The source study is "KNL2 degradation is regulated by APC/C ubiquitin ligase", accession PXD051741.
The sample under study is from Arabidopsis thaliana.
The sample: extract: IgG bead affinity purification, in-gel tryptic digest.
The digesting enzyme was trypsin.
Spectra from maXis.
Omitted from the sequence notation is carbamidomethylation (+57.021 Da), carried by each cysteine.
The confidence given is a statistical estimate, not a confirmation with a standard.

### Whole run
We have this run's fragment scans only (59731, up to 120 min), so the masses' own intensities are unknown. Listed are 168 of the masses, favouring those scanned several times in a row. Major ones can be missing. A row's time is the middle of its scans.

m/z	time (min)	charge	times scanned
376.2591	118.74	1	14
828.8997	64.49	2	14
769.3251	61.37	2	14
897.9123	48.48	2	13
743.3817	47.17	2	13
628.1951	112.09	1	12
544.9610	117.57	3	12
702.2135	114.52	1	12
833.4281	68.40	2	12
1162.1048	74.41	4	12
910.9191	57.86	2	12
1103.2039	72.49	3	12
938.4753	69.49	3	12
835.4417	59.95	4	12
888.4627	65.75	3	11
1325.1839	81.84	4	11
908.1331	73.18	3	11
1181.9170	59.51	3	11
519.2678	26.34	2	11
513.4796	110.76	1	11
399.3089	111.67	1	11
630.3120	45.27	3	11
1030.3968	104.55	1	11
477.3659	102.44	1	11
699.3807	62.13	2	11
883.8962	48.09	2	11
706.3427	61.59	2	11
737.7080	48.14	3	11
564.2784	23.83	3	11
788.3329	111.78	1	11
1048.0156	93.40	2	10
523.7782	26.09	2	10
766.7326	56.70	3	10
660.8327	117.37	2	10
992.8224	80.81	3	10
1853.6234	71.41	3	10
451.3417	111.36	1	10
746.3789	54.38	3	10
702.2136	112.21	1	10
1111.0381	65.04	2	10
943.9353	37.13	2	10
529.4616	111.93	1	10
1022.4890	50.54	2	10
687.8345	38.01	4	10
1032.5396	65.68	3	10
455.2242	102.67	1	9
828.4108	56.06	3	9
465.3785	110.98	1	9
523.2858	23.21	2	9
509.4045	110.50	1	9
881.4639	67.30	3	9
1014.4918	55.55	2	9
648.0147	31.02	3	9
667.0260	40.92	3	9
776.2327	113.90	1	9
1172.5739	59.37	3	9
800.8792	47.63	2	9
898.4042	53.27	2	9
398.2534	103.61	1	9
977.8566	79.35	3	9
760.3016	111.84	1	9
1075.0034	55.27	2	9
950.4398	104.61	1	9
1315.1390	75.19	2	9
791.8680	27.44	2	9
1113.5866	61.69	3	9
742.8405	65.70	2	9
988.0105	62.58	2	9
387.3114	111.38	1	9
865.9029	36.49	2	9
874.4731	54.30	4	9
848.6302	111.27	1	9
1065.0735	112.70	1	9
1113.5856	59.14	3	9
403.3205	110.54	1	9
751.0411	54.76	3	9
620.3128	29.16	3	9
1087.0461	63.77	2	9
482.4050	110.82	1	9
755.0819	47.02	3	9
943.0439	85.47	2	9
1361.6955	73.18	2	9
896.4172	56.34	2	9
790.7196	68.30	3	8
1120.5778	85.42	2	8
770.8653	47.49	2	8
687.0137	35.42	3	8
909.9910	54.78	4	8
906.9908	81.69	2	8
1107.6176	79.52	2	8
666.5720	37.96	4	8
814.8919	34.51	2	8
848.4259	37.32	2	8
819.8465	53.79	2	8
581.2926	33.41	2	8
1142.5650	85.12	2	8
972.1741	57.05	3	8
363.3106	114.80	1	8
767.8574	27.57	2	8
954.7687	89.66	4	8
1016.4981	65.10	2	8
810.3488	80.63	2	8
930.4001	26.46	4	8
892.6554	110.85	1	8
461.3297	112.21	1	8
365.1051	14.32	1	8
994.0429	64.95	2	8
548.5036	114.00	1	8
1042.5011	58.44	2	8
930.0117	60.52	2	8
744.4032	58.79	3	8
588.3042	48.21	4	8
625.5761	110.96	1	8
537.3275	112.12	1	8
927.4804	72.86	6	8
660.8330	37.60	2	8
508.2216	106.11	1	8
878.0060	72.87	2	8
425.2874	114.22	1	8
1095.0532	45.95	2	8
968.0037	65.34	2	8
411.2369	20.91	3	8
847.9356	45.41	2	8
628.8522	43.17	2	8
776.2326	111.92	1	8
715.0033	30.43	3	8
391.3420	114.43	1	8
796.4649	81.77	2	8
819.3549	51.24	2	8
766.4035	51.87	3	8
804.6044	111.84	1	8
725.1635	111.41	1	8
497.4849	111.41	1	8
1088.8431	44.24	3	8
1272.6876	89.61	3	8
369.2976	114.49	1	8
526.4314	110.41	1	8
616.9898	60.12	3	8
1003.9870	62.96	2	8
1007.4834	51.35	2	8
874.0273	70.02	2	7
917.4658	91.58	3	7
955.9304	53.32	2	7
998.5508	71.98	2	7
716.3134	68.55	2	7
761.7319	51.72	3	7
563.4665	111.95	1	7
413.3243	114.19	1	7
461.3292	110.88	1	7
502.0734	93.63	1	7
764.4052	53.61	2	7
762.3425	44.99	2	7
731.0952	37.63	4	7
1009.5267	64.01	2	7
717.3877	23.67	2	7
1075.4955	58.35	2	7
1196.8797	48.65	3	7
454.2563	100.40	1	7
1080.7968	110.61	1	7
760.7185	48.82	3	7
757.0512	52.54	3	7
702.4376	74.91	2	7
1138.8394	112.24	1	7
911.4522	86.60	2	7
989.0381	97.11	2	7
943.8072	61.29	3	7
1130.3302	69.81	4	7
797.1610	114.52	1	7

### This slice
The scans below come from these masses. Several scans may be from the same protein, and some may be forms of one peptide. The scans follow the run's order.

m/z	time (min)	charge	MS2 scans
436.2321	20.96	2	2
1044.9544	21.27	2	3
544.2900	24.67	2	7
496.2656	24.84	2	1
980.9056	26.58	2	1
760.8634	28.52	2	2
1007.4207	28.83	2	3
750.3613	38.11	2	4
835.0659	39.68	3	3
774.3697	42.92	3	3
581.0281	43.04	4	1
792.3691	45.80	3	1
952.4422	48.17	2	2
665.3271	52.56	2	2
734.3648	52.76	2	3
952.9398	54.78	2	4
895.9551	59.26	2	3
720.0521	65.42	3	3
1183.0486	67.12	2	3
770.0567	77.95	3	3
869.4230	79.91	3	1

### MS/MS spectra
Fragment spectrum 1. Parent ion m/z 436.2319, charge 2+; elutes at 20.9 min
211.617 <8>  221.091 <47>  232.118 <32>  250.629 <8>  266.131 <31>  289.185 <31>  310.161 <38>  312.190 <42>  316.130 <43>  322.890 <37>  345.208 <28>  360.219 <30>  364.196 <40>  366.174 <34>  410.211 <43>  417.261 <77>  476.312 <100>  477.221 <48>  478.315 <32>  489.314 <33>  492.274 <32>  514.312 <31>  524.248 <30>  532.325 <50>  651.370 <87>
Putative IDs: unassigned

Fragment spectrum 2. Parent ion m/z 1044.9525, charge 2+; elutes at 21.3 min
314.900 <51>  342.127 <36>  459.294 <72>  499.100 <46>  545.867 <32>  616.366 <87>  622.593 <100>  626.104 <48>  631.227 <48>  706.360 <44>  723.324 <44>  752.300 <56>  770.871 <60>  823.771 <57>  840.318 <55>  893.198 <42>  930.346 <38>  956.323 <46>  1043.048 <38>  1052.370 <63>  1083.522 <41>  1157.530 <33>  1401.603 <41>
Putative IDs:
* TSNQAADDEYEYGDAPSKK, probability 60%
Protein: Uncharacterized protein F14G9.10 (F14G9.10, Q9C7K4), if the peptide is right
Ion assignments: 459.29 -> y4, 1157.53 -> y10, 1401.60 -> y12

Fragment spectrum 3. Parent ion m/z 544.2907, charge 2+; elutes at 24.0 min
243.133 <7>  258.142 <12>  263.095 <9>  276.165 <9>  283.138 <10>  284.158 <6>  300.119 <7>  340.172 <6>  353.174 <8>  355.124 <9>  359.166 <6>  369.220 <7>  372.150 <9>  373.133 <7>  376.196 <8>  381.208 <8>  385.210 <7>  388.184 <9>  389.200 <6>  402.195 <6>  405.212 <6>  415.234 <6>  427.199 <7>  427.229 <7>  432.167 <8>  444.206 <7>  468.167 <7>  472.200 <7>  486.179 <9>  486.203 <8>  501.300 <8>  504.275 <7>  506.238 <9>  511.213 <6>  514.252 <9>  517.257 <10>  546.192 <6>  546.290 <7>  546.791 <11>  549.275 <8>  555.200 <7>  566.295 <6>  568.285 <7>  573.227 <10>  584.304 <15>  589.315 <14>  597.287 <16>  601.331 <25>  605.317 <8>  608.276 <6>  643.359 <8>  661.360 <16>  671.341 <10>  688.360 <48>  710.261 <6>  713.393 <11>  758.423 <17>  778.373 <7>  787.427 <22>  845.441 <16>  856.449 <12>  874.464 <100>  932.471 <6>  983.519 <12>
Putative IDs:
* NVSVSPVETR, probability 99%
Protein: Uncharacterized protein F14G9.10 (F14G9.10, Q9C7K4)
Ion assignments: 276.17 -> y2, 283.14 -> b3-H2O, 284.16 -> int VSP, 385.21 -> y7-H2O²⁺, 388.18 -> y3-NH3, 405.21 -> y3, 504.28 -> y4, 566.30 -> b6-H2O, 584.30 -> b6, 601.33 -> y5, 671.34 -> y6-NH3, 688.36 -> y6, 787.43 -> y7, 856.45 -> y8-H2O, 874.46 -> y8

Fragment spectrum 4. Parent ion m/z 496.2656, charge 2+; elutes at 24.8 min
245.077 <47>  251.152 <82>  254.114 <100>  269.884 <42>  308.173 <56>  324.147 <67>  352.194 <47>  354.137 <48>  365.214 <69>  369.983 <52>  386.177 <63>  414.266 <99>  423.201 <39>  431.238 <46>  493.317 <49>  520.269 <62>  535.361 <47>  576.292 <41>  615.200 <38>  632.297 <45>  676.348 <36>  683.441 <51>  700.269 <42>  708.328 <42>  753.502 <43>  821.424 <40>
Putative IDs:
* VALGMASTGGK, probability 85%
Protein: SNW/SKI-interacting protein (SKIP, O80653)
Ion assignments: 520.27 -> y6, 708.33 -> y8, 821.42 -> y9

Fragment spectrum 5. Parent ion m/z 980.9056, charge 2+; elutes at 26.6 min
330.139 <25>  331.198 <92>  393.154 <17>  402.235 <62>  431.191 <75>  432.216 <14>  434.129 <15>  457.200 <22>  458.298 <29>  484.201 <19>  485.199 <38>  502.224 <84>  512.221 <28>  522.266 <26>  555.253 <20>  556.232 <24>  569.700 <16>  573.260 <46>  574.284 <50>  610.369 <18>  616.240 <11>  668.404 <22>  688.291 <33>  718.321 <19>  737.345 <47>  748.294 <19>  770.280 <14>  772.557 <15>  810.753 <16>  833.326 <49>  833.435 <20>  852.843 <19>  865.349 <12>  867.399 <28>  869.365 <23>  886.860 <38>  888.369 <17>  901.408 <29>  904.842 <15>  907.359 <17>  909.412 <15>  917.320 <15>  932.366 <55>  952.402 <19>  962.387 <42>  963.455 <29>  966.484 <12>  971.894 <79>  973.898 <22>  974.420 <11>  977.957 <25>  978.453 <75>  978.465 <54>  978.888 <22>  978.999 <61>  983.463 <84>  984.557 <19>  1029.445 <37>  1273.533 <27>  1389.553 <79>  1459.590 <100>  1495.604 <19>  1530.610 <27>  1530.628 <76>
Putative IDs:
* TSNQAADDEYEYGDAPSK, probability 99%
Protein: Uncharacterized protein F14G9.10 (F14G9.10, Q9C7K4)
Ion assignments: 330.14 -> int SNQ, 331.20 -> y3, 402.24 -> y4, 431.19 -> b4, 485.20 -> b5-NH3, 502.22 -> b5, 555.25 -> b6-H2O, 556.23 -> b6-NH3, 573.26 -> b6, 574.28 -> y6, 688.29 -> b7, 737.35 -> y7, 886.86 -> y16²⁺, 932.37 -> b9, 971.89 -> prec-H2O²⁺, 1029.45 -> y9, 1273.53 -> y11, 1459.59 -> y13, 1530.63 -> y14

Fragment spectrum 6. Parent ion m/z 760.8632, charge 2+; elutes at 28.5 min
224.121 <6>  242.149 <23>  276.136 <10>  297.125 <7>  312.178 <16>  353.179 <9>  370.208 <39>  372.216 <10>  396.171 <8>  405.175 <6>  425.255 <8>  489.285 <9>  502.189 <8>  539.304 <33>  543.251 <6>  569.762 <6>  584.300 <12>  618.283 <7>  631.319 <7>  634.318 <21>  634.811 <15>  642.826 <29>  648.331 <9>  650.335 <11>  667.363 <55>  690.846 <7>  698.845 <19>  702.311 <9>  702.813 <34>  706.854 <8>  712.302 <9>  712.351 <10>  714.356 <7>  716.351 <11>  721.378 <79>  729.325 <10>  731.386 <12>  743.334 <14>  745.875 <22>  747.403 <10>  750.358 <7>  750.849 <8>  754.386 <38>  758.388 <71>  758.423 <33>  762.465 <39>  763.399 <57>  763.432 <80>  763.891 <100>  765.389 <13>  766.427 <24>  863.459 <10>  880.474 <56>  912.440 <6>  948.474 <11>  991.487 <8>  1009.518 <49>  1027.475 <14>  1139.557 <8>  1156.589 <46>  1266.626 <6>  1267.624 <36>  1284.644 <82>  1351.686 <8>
Putative IDs:
* EEVSQSNVSDGLTR, probability 60%
Protein: Golgin candidate 2 (GC2, B0F9L7), if the peptide is right
Ion assignments: 648.33 -> y6, 747.40 -> y7, 948.47 -> y9

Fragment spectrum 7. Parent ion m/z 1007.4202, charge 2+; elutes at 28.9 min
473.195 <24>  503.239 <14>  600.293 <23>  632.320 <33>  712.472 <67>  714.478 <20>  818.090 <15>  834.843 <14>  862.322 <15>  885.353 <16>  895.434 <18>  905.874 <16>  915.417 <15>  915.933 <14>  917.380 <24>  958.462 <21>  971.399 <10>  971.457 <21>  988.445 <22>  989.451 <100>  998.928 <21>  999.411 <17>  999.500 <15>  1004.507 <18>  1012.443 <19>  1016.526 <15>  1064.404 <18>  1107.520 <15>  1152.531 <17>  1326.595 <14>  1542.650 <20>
Putative IDs:
* KDNDEEMYGNADEQLDK, probability 90%
Protein: SNW/SKI-interacting protein (SKIP, O80653)
Ion assignments: 473.20 -> b4, 632.32 -> y5, 862.32 -> b7, 915.42 -> y8-NH3, 971.46 -> y9-H2O, 989.45 -> y9, 1064.40 -> b9-H2O, 1152.53 -> y10

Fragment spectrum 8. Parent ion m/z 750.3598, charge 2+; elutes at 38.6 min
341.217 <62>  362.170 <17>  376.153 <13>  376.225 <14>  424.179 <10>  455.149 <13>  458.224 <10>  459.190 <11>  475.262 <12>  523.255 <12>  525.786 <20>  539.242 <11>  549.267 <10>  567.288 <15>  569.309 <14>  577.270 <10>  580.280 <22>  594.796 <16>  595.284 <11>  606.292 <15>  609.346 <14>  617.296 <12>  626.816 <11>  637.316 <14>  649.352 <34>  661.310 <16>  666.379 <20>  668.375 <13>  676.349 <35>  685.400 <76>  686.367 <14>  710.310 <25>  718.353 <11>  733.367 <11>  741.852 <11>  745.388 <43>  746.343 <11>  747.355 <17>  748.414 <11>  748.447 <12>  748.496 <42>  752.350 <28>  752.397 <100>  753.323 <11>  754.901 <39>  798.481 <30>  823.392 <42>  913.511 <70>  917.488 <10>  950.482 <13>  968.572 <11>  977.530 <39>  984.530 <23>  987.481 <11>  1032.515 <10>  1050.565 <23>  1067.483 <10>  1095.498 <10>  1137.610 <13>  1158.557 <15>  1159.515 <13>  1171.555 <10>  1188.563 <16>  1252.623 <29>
Putative IDs:
* M[Oxidation]VEM[Oxidation]PVDPLDPPK, probability 90%
Protein: SNW/SKI-interacting protein (SKIP, O80653)
Ion assignments: 341.22 -> y3, 376.15 -> b3, 459.19 -> b4-CH4SO, 649.35 -> y6-NH3, 666.38 -> y6, 741.85 -> prec-NH3²⁺, 977.53 -> y9, 1095.50 -> b10-CH4SO, 1159.52 -> b10

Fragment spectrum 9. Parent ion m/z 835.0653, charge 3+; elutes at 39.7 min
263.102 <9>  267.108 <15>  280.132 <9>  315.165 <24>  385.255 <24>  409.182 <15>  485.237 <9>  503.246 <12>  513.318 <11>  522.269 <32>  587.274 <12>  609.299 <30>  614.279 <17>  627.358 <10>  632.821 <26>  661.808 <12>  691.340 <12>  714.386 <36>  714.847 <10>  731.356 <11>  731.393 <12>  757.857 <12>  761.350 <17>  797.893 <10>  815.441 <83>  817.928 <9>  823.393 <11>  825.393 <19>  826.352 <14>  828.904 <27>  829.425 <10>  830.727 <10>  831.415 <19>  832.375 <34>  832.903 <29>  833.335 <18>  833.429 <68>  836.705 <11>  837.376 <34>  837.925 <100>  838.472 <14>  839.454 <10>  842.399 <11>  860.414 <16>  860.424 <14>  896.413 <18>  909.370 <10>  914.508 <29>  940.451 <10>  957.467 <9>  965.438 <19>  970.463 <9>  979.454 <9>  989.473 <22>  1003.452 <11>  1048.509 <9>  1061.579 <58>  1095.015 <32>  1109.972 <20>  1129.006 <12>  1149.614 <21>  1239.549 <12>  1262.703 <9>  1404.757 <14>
Putative IDs:
* KADPNPASDVEDKFEESAPEVTK, probability 90%
Protein: Uncharacterized protein F14G9.10 (F14G9.10, Q9C7K4)
Ion assignments: 315.17 -> b3, 632.82 -> y11²⁺, 731.39 -> y7, 757.86 -> b14²⁺, 860.42 -> y8, 896.41 -> b9, 989.47 -> y9, 1095.02 -> y20²⁺, 1239.55 -> b12

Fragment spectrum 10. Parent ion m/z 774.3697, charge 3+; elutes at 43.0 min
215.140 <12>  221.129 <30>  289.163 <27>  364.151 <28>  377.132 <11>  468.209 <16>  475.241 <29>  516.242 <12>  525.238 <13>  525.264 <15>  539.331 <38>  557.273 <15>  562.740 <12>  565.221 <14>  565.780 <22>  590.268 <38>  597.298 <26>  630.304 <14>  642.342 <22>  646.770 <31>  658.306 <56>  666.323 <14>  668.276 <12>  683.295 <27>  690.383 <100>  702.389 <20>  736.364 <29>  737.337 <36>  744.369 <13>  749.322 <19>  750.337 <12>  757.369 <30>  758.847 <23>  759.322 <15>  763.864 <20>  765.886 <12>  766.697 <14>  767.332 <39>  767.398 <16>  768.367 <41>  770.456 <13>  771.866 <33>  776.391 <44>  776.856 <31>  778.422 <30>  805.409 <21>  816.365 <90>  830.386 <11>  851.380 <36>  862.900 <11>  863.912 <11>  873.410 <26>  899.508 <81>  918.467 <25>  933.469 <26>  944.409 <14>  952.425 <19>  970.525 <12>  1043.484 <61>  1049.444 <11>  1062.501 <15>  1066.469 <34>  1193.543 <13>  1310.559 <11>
Putative IDs:
* DRPVEFEKEEEQDPFGLEK, probability 90%
Protein: SNW/SKI-interacting protein (SKIP, O80653)
Ion assignments: 557.27 -> b9-NH3²⁺, 565.78 -> b9²⁺, 597.30 -> b5, 630.30 -> b10²⁺, 690.38 -> y6, 744.37 -> b6, 750.34 -> b12-NH3²⁺, 758.85 -> b12²⁺, 768.37 -> prec-H2O³⁺, 805.41 -> y7, 816.37 -> b13²⁺, 862.90 -> y14²⁺, 873.41 -> b7, 933.47 -> y8, 1062.50 -> y9

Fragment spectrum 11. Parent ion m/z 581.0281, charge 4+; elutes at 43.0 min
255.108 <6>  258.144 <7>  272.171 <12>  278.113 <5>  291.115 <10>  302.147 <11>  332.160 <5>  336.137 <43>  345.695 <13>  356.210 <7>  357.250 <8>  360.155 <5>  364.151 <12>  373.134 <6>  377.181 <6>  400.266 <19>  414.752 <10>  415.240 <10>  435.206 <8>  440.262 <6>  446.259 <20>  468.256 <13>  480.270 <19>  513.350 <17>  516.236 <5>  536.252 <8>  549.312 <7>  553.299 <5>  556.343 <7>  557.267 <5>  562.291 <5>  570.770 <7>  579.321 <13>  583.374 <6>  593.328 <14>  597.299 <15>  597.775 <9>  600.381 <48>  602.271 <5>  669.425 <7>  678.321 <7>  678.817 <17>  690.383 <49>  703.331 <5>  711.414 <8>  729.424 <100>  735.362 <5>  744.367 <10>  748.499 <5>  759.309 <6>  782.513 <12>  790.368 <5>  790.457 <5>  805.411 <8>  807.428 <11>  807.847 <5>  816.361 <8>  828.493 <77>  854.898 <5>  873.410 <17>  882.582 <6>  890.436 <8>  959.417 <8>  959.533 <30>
The same neutral mass as scan 10, in a different charge state and at about the same time. The peaks in common include that scan's b5, b6, b7, b13²⁺, y6 and y7.
Putative IDs:
* DRPVEFEKEEEQDPFGLEK, probability 90%
Protein: SNW/SKI-interacting protein (SKIP, O80653)
Ion assignments: 255.11 -> b2-NH3, 258.14 -> y2-H2O, 345.70 -> y6²⁺, 360.16 -> int DPF, 373.13 -> int EQD, 440.26 -> a4, 446.26 -> y4, 468.26 -> b4, 557.27 -> b9-NH3²⁺, 593.33 -> y5, 597.30 -> b5, 690.38 -> y6, 744.37 -> b6, 805.41 -> y7, 807.85 -> b13-NH3²⁺, 816.36 -> b13²⁺, 873.41 -> b7

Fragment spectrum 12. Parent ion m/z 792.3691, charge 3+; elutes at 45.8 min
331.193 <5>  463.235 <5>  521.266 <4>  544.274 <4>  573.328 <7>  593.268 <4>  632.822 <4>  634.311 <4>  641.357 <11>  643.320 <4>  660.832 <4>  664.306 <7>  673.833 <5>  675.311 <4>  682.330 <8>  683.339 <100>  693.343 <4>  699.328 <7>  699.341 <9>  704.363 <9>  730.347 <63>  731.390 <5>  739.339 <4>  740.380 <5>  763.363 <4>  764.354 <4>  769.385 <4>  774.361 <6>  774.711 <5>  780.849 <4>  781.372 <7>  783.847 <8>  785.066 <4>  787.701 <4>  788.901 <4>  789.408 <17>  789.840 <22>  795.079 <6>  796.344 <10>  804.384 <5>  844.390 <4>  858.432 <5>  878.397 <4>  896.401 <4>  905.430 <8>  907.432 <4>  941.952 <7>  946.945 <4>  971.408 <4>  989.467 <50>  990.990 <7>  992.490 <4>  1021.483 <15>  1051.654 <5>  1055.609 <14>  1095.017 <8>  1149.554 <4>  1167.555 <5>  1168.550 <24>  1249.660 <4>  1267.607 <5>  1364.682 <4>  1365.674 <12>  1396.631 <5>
Against scan 9, this peptide measures about 128.09 Da lighter. Shared peaks include that scan's y7, y9, y11²⁺ and y20²⁺.
Putative IDs:
* ADPNPASDVEDKFEESAPEVTK, probability 90%
Protein: Uncharacterized protein F14G9.10 (F14G9.10, Q9C7K4)
Ion assignments: 573.33 -> y5, 632.82 -> y11²⁺, 730.35 -> y20³⁺, 731.39 -> y7, 804.38 -> y14²⁺, 896.40 -> y16-H2O²⁺, 905.43 -> y16²⁺, 989.47 -> y9, 1095.02 -> y20²⁺

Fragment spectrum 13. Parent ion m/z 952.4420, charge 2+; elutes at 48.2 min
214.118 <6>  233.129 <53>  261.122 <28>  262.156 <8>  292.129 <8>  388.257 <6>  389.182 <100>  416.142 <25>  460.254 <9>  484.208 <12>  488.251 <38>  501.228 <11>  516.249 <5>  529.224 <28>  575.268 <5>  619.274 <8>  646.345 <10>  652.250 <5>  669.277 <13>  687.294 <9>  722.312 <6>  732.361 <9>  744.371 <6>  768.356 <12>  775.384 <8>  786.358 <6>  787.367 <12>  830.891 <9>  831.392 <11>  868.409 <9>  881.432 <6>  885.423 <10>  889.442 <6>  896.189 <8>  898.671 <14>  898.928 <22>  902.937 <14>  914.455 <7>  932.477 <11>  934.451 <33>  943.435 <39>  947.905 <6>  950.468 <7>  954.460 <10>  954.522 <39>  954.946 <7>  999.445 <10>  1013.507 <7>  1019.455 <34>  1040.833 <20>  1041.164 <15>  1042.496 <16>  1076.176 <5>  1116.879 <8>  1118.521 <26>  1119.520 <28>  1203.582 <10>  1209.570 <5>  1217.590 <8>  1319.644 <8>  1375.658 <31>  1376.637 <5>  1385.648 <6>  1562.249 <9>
Putative IDs:
* NEGDLGTVVDEEEELQK, probability 99%
Protein: SNW/SKI-interacting protein (SKIP, O80653)
Ion assignments: 388.26 -> y3, 416.14 -> b4, 501.23 -> y8-H2O²⁺, 529.22 -> b5, 646.35 -> y5, 669.28 -> b7-H2O, 687.29 -> b7, 768.36 -> b8-H2O, 775.38 -> y6, 786.36 -> b8, 830.89 -> y15²⁺, 831.39 -> y15²⁺ M+1, 868.41 -> b9-NH3, 885.42 -> b9, 943.44 -> prec-H2O²⁺, 1019.46 -> y8, 1118.52 -> y9, 1119.52 -> y9 M+1, 1217.59 -> y10, 1375.66 -> y12

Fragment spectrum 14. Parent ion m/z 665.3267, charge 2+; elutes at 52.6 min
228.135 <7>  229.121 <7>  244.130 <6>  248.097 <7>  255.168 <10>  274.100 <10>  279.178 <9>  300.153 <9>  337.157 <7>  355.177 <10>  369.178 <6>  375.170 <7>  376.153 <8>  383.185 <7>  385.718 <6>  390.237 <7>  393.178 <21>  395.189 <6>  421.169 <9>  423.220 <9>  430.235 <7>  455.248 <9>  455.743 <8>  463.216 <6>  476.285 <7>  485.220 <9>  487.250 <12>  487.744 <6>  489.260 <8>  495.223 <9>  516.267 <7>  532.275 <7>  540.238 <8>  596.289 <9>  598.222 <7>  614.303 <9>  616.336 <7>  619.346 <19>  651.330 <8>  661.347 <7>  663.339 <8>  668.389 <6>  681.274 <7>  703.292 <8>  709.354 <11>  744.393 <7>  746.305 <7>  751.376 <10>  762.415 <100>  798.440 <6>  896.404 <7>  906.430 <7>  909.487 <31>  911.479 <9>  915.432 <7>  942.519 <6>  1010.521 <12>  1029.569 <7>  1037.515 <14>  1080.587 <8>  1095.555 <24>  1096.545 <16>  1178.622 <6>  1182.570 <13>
Putative IDs:
* FSGEFPEFITR, probability 90%
Protein: Putative kinase-like protein TMKL1 (TMKL1, P33543)
Ion assignments: 393.18 -> a4, 421.17 -> b4, 455.25 -> y7²⁺, 744.39 -> y6-H2O, 762.42 -> y6, 909.49 -> y7, 1095.56 -> y9, 1182.57 -> y10

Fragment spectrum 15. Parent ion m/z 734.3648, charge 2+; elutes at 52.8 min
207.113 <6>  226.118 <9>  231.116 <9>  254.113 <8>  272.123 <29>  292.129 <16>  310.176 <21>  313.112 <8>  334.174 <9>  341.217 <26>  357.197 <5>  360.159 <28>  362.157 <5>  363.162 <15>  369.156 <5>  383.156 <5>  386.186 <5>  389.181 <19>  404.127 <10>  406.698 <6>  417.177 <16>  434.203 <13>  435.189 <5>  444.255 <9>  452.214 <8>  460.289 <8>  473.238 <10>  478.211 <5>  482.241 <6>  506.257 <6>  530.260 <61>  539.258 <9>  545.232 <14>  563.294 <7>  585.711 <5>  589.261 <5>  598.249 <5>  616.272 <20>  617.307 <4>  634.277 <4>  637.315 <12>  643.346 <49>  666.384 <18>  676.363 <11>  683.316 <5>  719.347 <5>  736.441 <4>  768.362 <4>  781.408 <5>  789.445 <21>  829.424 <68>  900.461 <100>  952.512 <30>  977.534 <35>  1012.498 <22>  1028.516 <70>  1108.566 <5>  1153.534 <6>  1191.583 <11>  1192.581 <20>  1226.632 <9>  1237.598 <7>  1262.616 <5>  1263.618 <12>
Against scan 8, this peptide measures about 31.99 Da lighter. The peaks in common include that scan's y3, y6 and y9.
Putative IDs:
* MVEMPVDPLDPPK, probability 99%
Protein: SNW/SKI-interacting protein (SKIP, O80653)
Ion assignments: 231.12 -> b2, 341.22 -> y3, 360.16 -> b3, 666.38 -> y6, 781.41 -> y7, 977.53 -> y9, 1012.50 -> b9, 1108.57 -> y10, 1237.60 -> y11
Looks chimeric with: DQCLYLTDLATR, 2+, precursor 734.86. Ions: 404.13 -> b3, 460.29 -> y4, 676.36 -> y6, 789.45 -> y7, 952.51 -> y8

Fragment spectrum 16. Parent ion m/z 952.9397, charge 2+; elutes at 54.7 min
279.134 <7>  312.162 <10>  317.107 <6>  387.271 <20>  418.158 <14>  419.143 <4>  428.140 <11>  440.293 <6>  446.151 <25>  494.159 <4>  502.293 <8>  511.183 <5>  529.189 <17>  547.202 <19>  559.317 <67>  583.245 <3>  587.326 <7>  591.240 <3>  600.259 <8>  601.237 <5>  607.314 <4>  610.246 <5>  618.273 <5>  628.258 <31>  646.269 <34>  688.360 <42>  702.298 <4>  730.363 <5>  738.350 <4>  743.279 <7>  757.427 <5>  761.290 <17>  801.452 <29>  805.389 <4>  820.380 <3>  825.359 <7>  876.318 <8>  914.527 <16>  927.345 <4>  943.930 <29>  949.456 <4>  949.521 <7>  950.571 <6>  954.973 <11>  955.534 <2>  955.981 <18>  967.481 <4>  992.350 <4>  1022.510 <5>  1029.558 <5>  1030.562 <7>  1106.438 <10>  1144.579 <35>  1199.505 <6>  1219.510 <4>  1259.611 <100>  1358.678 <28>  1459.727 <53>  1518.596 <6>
Putative IDs:
* SGDGETVDDDLLEGDIVR, probability 99%
Protein: Uncharacterized protein F14G9.10 (F14G9.10, Q9C7K4)
Ion assignments: 317.11 -> b4, 387.27 -> y3, 418.16 -> a5, 428.14 -> b5-H2O, 446.15 -> b5, 502.29 -> y4, 529.19 -> b6-H2O, 547.20 -> b6, 559.32 -> y5, 618.27 -> a7, 628.26 -> b7-H2O, 646.27 -> b7, 688.36 -> y6, 730.36 -> y13²⁺, 743.28 -> b8-H2O, 761.29 -> b8, 801.45 -> y7, 876.32 -> b9, 914.53 -> y8, 943.93 -> prec-H2O²⁺, 1029.56 -> y9, 1144.58 -> y10, 1199.51 -> b12-H2O, 1259.61 -> y11, 1358.68 -> y12, 1459.73 -> y13, 1518.60 -> b15

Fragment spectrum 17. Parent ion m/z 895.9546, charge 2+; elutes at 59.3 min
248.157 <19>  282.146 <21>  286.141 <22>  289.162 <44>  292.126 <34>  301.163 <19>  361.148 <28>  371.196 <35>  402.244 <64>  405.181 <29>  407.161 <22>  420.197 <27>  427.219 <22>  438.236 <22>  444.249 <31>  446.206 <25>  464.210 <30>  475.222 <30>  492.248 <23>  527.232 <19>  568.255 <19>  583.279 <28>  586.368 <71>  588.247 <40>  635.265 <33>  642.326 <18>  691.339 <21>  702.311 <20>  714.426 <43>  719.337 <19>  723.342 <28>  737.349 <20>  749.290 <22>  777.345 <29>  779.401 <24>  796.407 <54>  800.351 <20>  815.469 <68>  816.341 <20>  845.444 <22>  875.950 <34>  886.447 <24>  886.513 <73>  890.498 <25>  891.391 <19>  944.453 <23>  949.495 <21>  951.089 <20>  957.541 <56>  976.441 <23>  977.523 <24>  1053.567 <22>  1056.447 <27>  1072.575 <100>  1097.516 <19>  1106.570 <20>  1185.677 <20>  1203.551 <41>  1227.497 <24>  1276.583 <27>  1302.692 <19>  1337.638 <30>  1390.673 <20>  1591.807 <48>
Putative IDs:
* AQFGSDLDAATQALLNR, probability 99%
Protein: ATP synthase subunit alpha, mitochondrial (ATPA, P92549)
Ion assignments: 289.16 -> y2, 371.20 -> int LDAA, 402.24 -> y3, 586.37 -> y5, 588.25 -> b6-H2O, 691.34 -> a7, 702.31 -> b7-NH3, 714.43 -> y6, 719.34 -> b7, 796.41 -> y15²⁺, 815.47 -> y7, 886.51 -> y8, 957.54 -> y9, 976.44 -> b10, 1072.58 -> y10, 1276.58 -> b13, 1591.81 -> y15

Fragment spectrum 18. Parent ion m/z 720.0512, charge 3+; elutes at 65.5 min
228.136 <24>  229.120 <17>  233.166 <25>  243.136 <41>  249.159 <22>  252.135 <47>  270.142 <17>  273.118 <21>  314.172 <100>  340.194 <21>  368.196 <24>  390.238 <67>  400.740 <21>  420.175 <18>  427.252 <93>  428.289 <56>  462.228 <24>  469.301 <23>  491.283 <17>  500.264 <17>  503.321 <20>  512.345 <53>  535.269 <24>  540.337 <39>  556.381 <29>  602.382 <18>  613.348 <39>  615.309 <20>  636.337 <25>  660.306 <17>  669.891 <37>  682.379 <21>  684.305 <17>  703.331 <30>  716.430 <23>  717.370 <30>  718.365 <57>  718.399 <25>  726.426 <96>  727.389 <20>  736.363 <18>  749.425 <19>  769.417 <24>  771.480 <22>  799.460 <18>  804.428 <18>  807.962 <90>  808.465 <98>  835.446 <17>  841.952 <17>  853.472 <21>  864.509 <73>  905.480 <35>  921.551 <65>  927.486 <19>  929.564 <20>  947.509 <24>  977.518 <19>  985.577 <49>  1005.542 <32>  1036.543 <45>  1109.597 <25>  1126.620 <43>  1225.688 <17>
Putative IDs:
* LNIQWVVQMIEVADGLMAK, probability 35%
Protein: Protein NAP1 (NAP1, Q5S2C4), if the peptide is right
Ion assignments: 228.14 -> b2, 804.43 -> y8, 1225.69 -> b10

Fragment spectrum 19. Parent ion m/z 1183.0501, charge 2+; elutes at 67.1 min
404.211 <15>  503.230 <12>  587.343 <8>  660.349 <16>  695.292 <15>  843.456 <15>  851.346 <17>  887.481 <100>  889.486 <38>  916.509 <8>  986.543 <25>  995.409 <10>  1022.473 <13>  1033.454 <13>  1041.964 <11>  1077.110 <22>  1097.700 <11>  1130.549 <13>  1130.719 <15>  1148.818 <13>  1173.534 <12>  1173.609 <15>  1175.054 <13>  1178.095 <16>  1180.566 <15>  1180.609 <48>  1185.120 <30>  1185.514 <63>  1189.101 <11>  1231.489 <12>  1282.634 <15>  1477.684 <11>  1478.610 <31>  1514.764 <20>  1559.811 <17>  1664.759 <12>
Putative IDs:
* YDDLSEQSFYMVGGIDEVVAK, probability 60%
Protein: ATP synthase subunit beta-1, mitochondrial (At5g08670, P83483) (or a close relative), if the peptide is right
Ion assignments: 660.35 -> y6, 851.35 -> b7, 887.48 -> y9, 986.54 -> y10, 1231.49 -> b10-NH3, 1478.61 -> b12, 1514.76 -> y14

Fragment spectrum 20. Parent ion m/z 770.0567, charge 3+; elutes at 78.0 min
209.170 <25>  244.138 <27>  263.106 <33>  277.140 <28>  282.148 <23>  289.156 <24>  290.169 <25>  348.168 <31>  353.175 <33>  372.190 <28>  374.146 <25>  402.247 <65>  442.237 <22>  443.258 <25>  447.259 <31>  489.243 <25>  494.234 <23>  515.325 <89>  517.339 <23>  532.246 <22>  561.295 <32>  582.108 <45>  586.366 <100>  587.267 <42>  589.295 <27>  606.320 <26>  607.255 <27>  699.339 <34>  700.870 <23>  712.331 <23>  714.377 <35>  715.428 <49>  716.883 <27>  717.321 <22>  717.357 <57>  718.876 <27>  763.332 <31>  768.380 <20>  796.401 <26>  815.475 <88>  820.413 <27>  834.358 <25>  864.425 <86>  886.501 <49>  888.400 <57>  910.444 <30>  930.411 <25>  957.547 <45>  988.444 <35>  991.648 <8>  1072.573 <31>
Against scan 17, the neutral mass is about 517.25 Da heavier. The peaks in common include scan 17's y3, y5, y7, y8, y9, y10 and y15²⁺.
Putative IDs:
* EVAAFAQFGSDLDAATQALLNR, probability 90%
Protein: ATP synthase subunit alpha, mitochondrial (ATPA, P92549)
Ion assignments: 282.15 -> b3-H2O, 372.19 -> int AATQ, 402.25 -> y3, 515.33 -> y4, 586.37 -> y5, 589.30 -> b6, 699.34 -> b7-H2O, 717.36 -> b7, 796.40 -> y15²⁺, 815.48 -> y7, 864.43 -> b8, 886.50 -> y8, 957.55 -> y9, 1072.57 -> y10

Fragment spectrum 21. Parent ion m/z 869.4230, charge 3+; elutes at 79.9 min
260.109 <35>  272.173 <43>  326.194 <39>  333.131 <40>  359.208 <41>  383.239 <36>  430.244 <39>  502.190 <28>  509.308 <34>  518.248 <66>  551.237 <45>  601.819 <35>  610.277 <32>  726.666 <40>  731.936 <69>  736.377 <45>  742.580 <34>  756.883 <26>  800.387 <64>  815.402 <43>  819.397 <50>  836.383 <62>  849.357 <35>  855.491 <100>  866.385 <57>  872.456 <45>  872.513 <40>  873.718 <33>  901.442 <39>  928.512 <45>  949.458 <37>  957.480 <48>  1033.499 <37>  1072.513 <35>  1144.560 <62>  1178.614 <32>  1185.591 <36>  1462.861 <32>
Putative IDs:
* FWDMDTVQLLTAIDGDGGLQASPR, probability 90%
Protein: a variant or close relative of Protein TOPLESS (TPL, Q94AI7)
Ion assignments: 272.17 -> y2, 359.21 -> y3, 430.24 -> y4, 957.48 -> y10, 1072.51 -> y11, 1185.59 -> y12

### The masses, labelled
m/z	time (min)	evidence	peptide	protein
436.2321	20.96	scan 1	unknown	-
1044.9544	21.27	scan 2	TSNQAADDEYEYGDAPSKK (uncertain)	F14G9.10, if the peptide is right
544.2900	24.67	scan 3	NVSVSPVETR	F14G9.10
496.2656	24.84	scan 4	VALGMASTGGK	SKIP
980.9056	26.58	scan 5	TSNQAADDEYEYGDAPSK	F14G9.10
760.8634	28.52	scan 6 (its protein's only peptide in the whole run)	EEVSQSNVSDGLTR (uncertain)	GC2, if the peptide is right (rests on one peptide)
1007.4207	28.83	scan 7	KDNDEEMYGNADEQLDK	SKIP
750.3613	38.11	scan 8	M[Oxidation]VEM[Oxidation]PVDPLDPPK	SKIP
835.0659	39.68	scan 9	KADPNPASDVEDKFEESAPEVTK	F14G9.10
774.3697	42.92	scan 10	DRPVEFEKEEEQDPFGLEK	SKIP
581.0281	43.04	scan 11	DRPVEFEKEEEQDPFGLEK	SKIP
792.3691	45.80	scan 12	ADPNPASDVEDKFEESAPEVTK	F14G9.10
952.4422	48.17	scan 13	NEGDLGTVVDEEEELQK	SKIP
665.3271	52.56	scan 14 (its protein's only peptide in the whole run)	FSGEFPEFITR	TMKL1 (rests on one peptide)
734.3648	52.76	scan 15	MVEMPVDPLDPPK	SKIP
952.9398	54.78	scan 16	SGDGETVDDDLLEGDIVR	F14G9.10
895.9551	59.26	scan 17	AQFGSDLDAATQALLNR	ATPA
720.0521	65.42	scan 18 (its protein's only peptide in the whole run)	LNIQWVVQMIEVADGLMAK (only a guess)	NAP1, if the peptide is right (rests on one peptide)
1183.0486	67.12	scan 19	YDDLSEQSFYMVGGIDEVVAK (uncertain)	At5g08670 (or a close relative), if the peptide is right
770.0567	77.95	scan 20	EVAAFAQFGSDLDAATQALLNR	ATPA
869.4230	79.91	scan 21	FWDMDTVQLLTAIDGDGGLQASPR	a variant or close relative of TPL

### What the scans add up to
- Scans 3, 5, 9, 12 and 16: 5 peptides of Uncharacterized protein F14G9.10 (F14G9.10, Q9C7K4). These scans cover residues 173-190, 204-226, 416-425 and 540-557 of its 807 residues. Scan 2 may belong here too.
- Scans 4, 7, 8, 10, 11, 13 and 15: 5 peptides of SNW/SKI-interacting protein (SKIP, O80653). These scans cover residues 134-150, 211-223, 442-452, 502-518 and 543-561 of its 613 residues.
- Scans 17 and 20: 2 peptides of ATP synthase subunit alpha, mitochondrial (ATPA, P92549). These scans cover residues 402-423 of its 507 residues.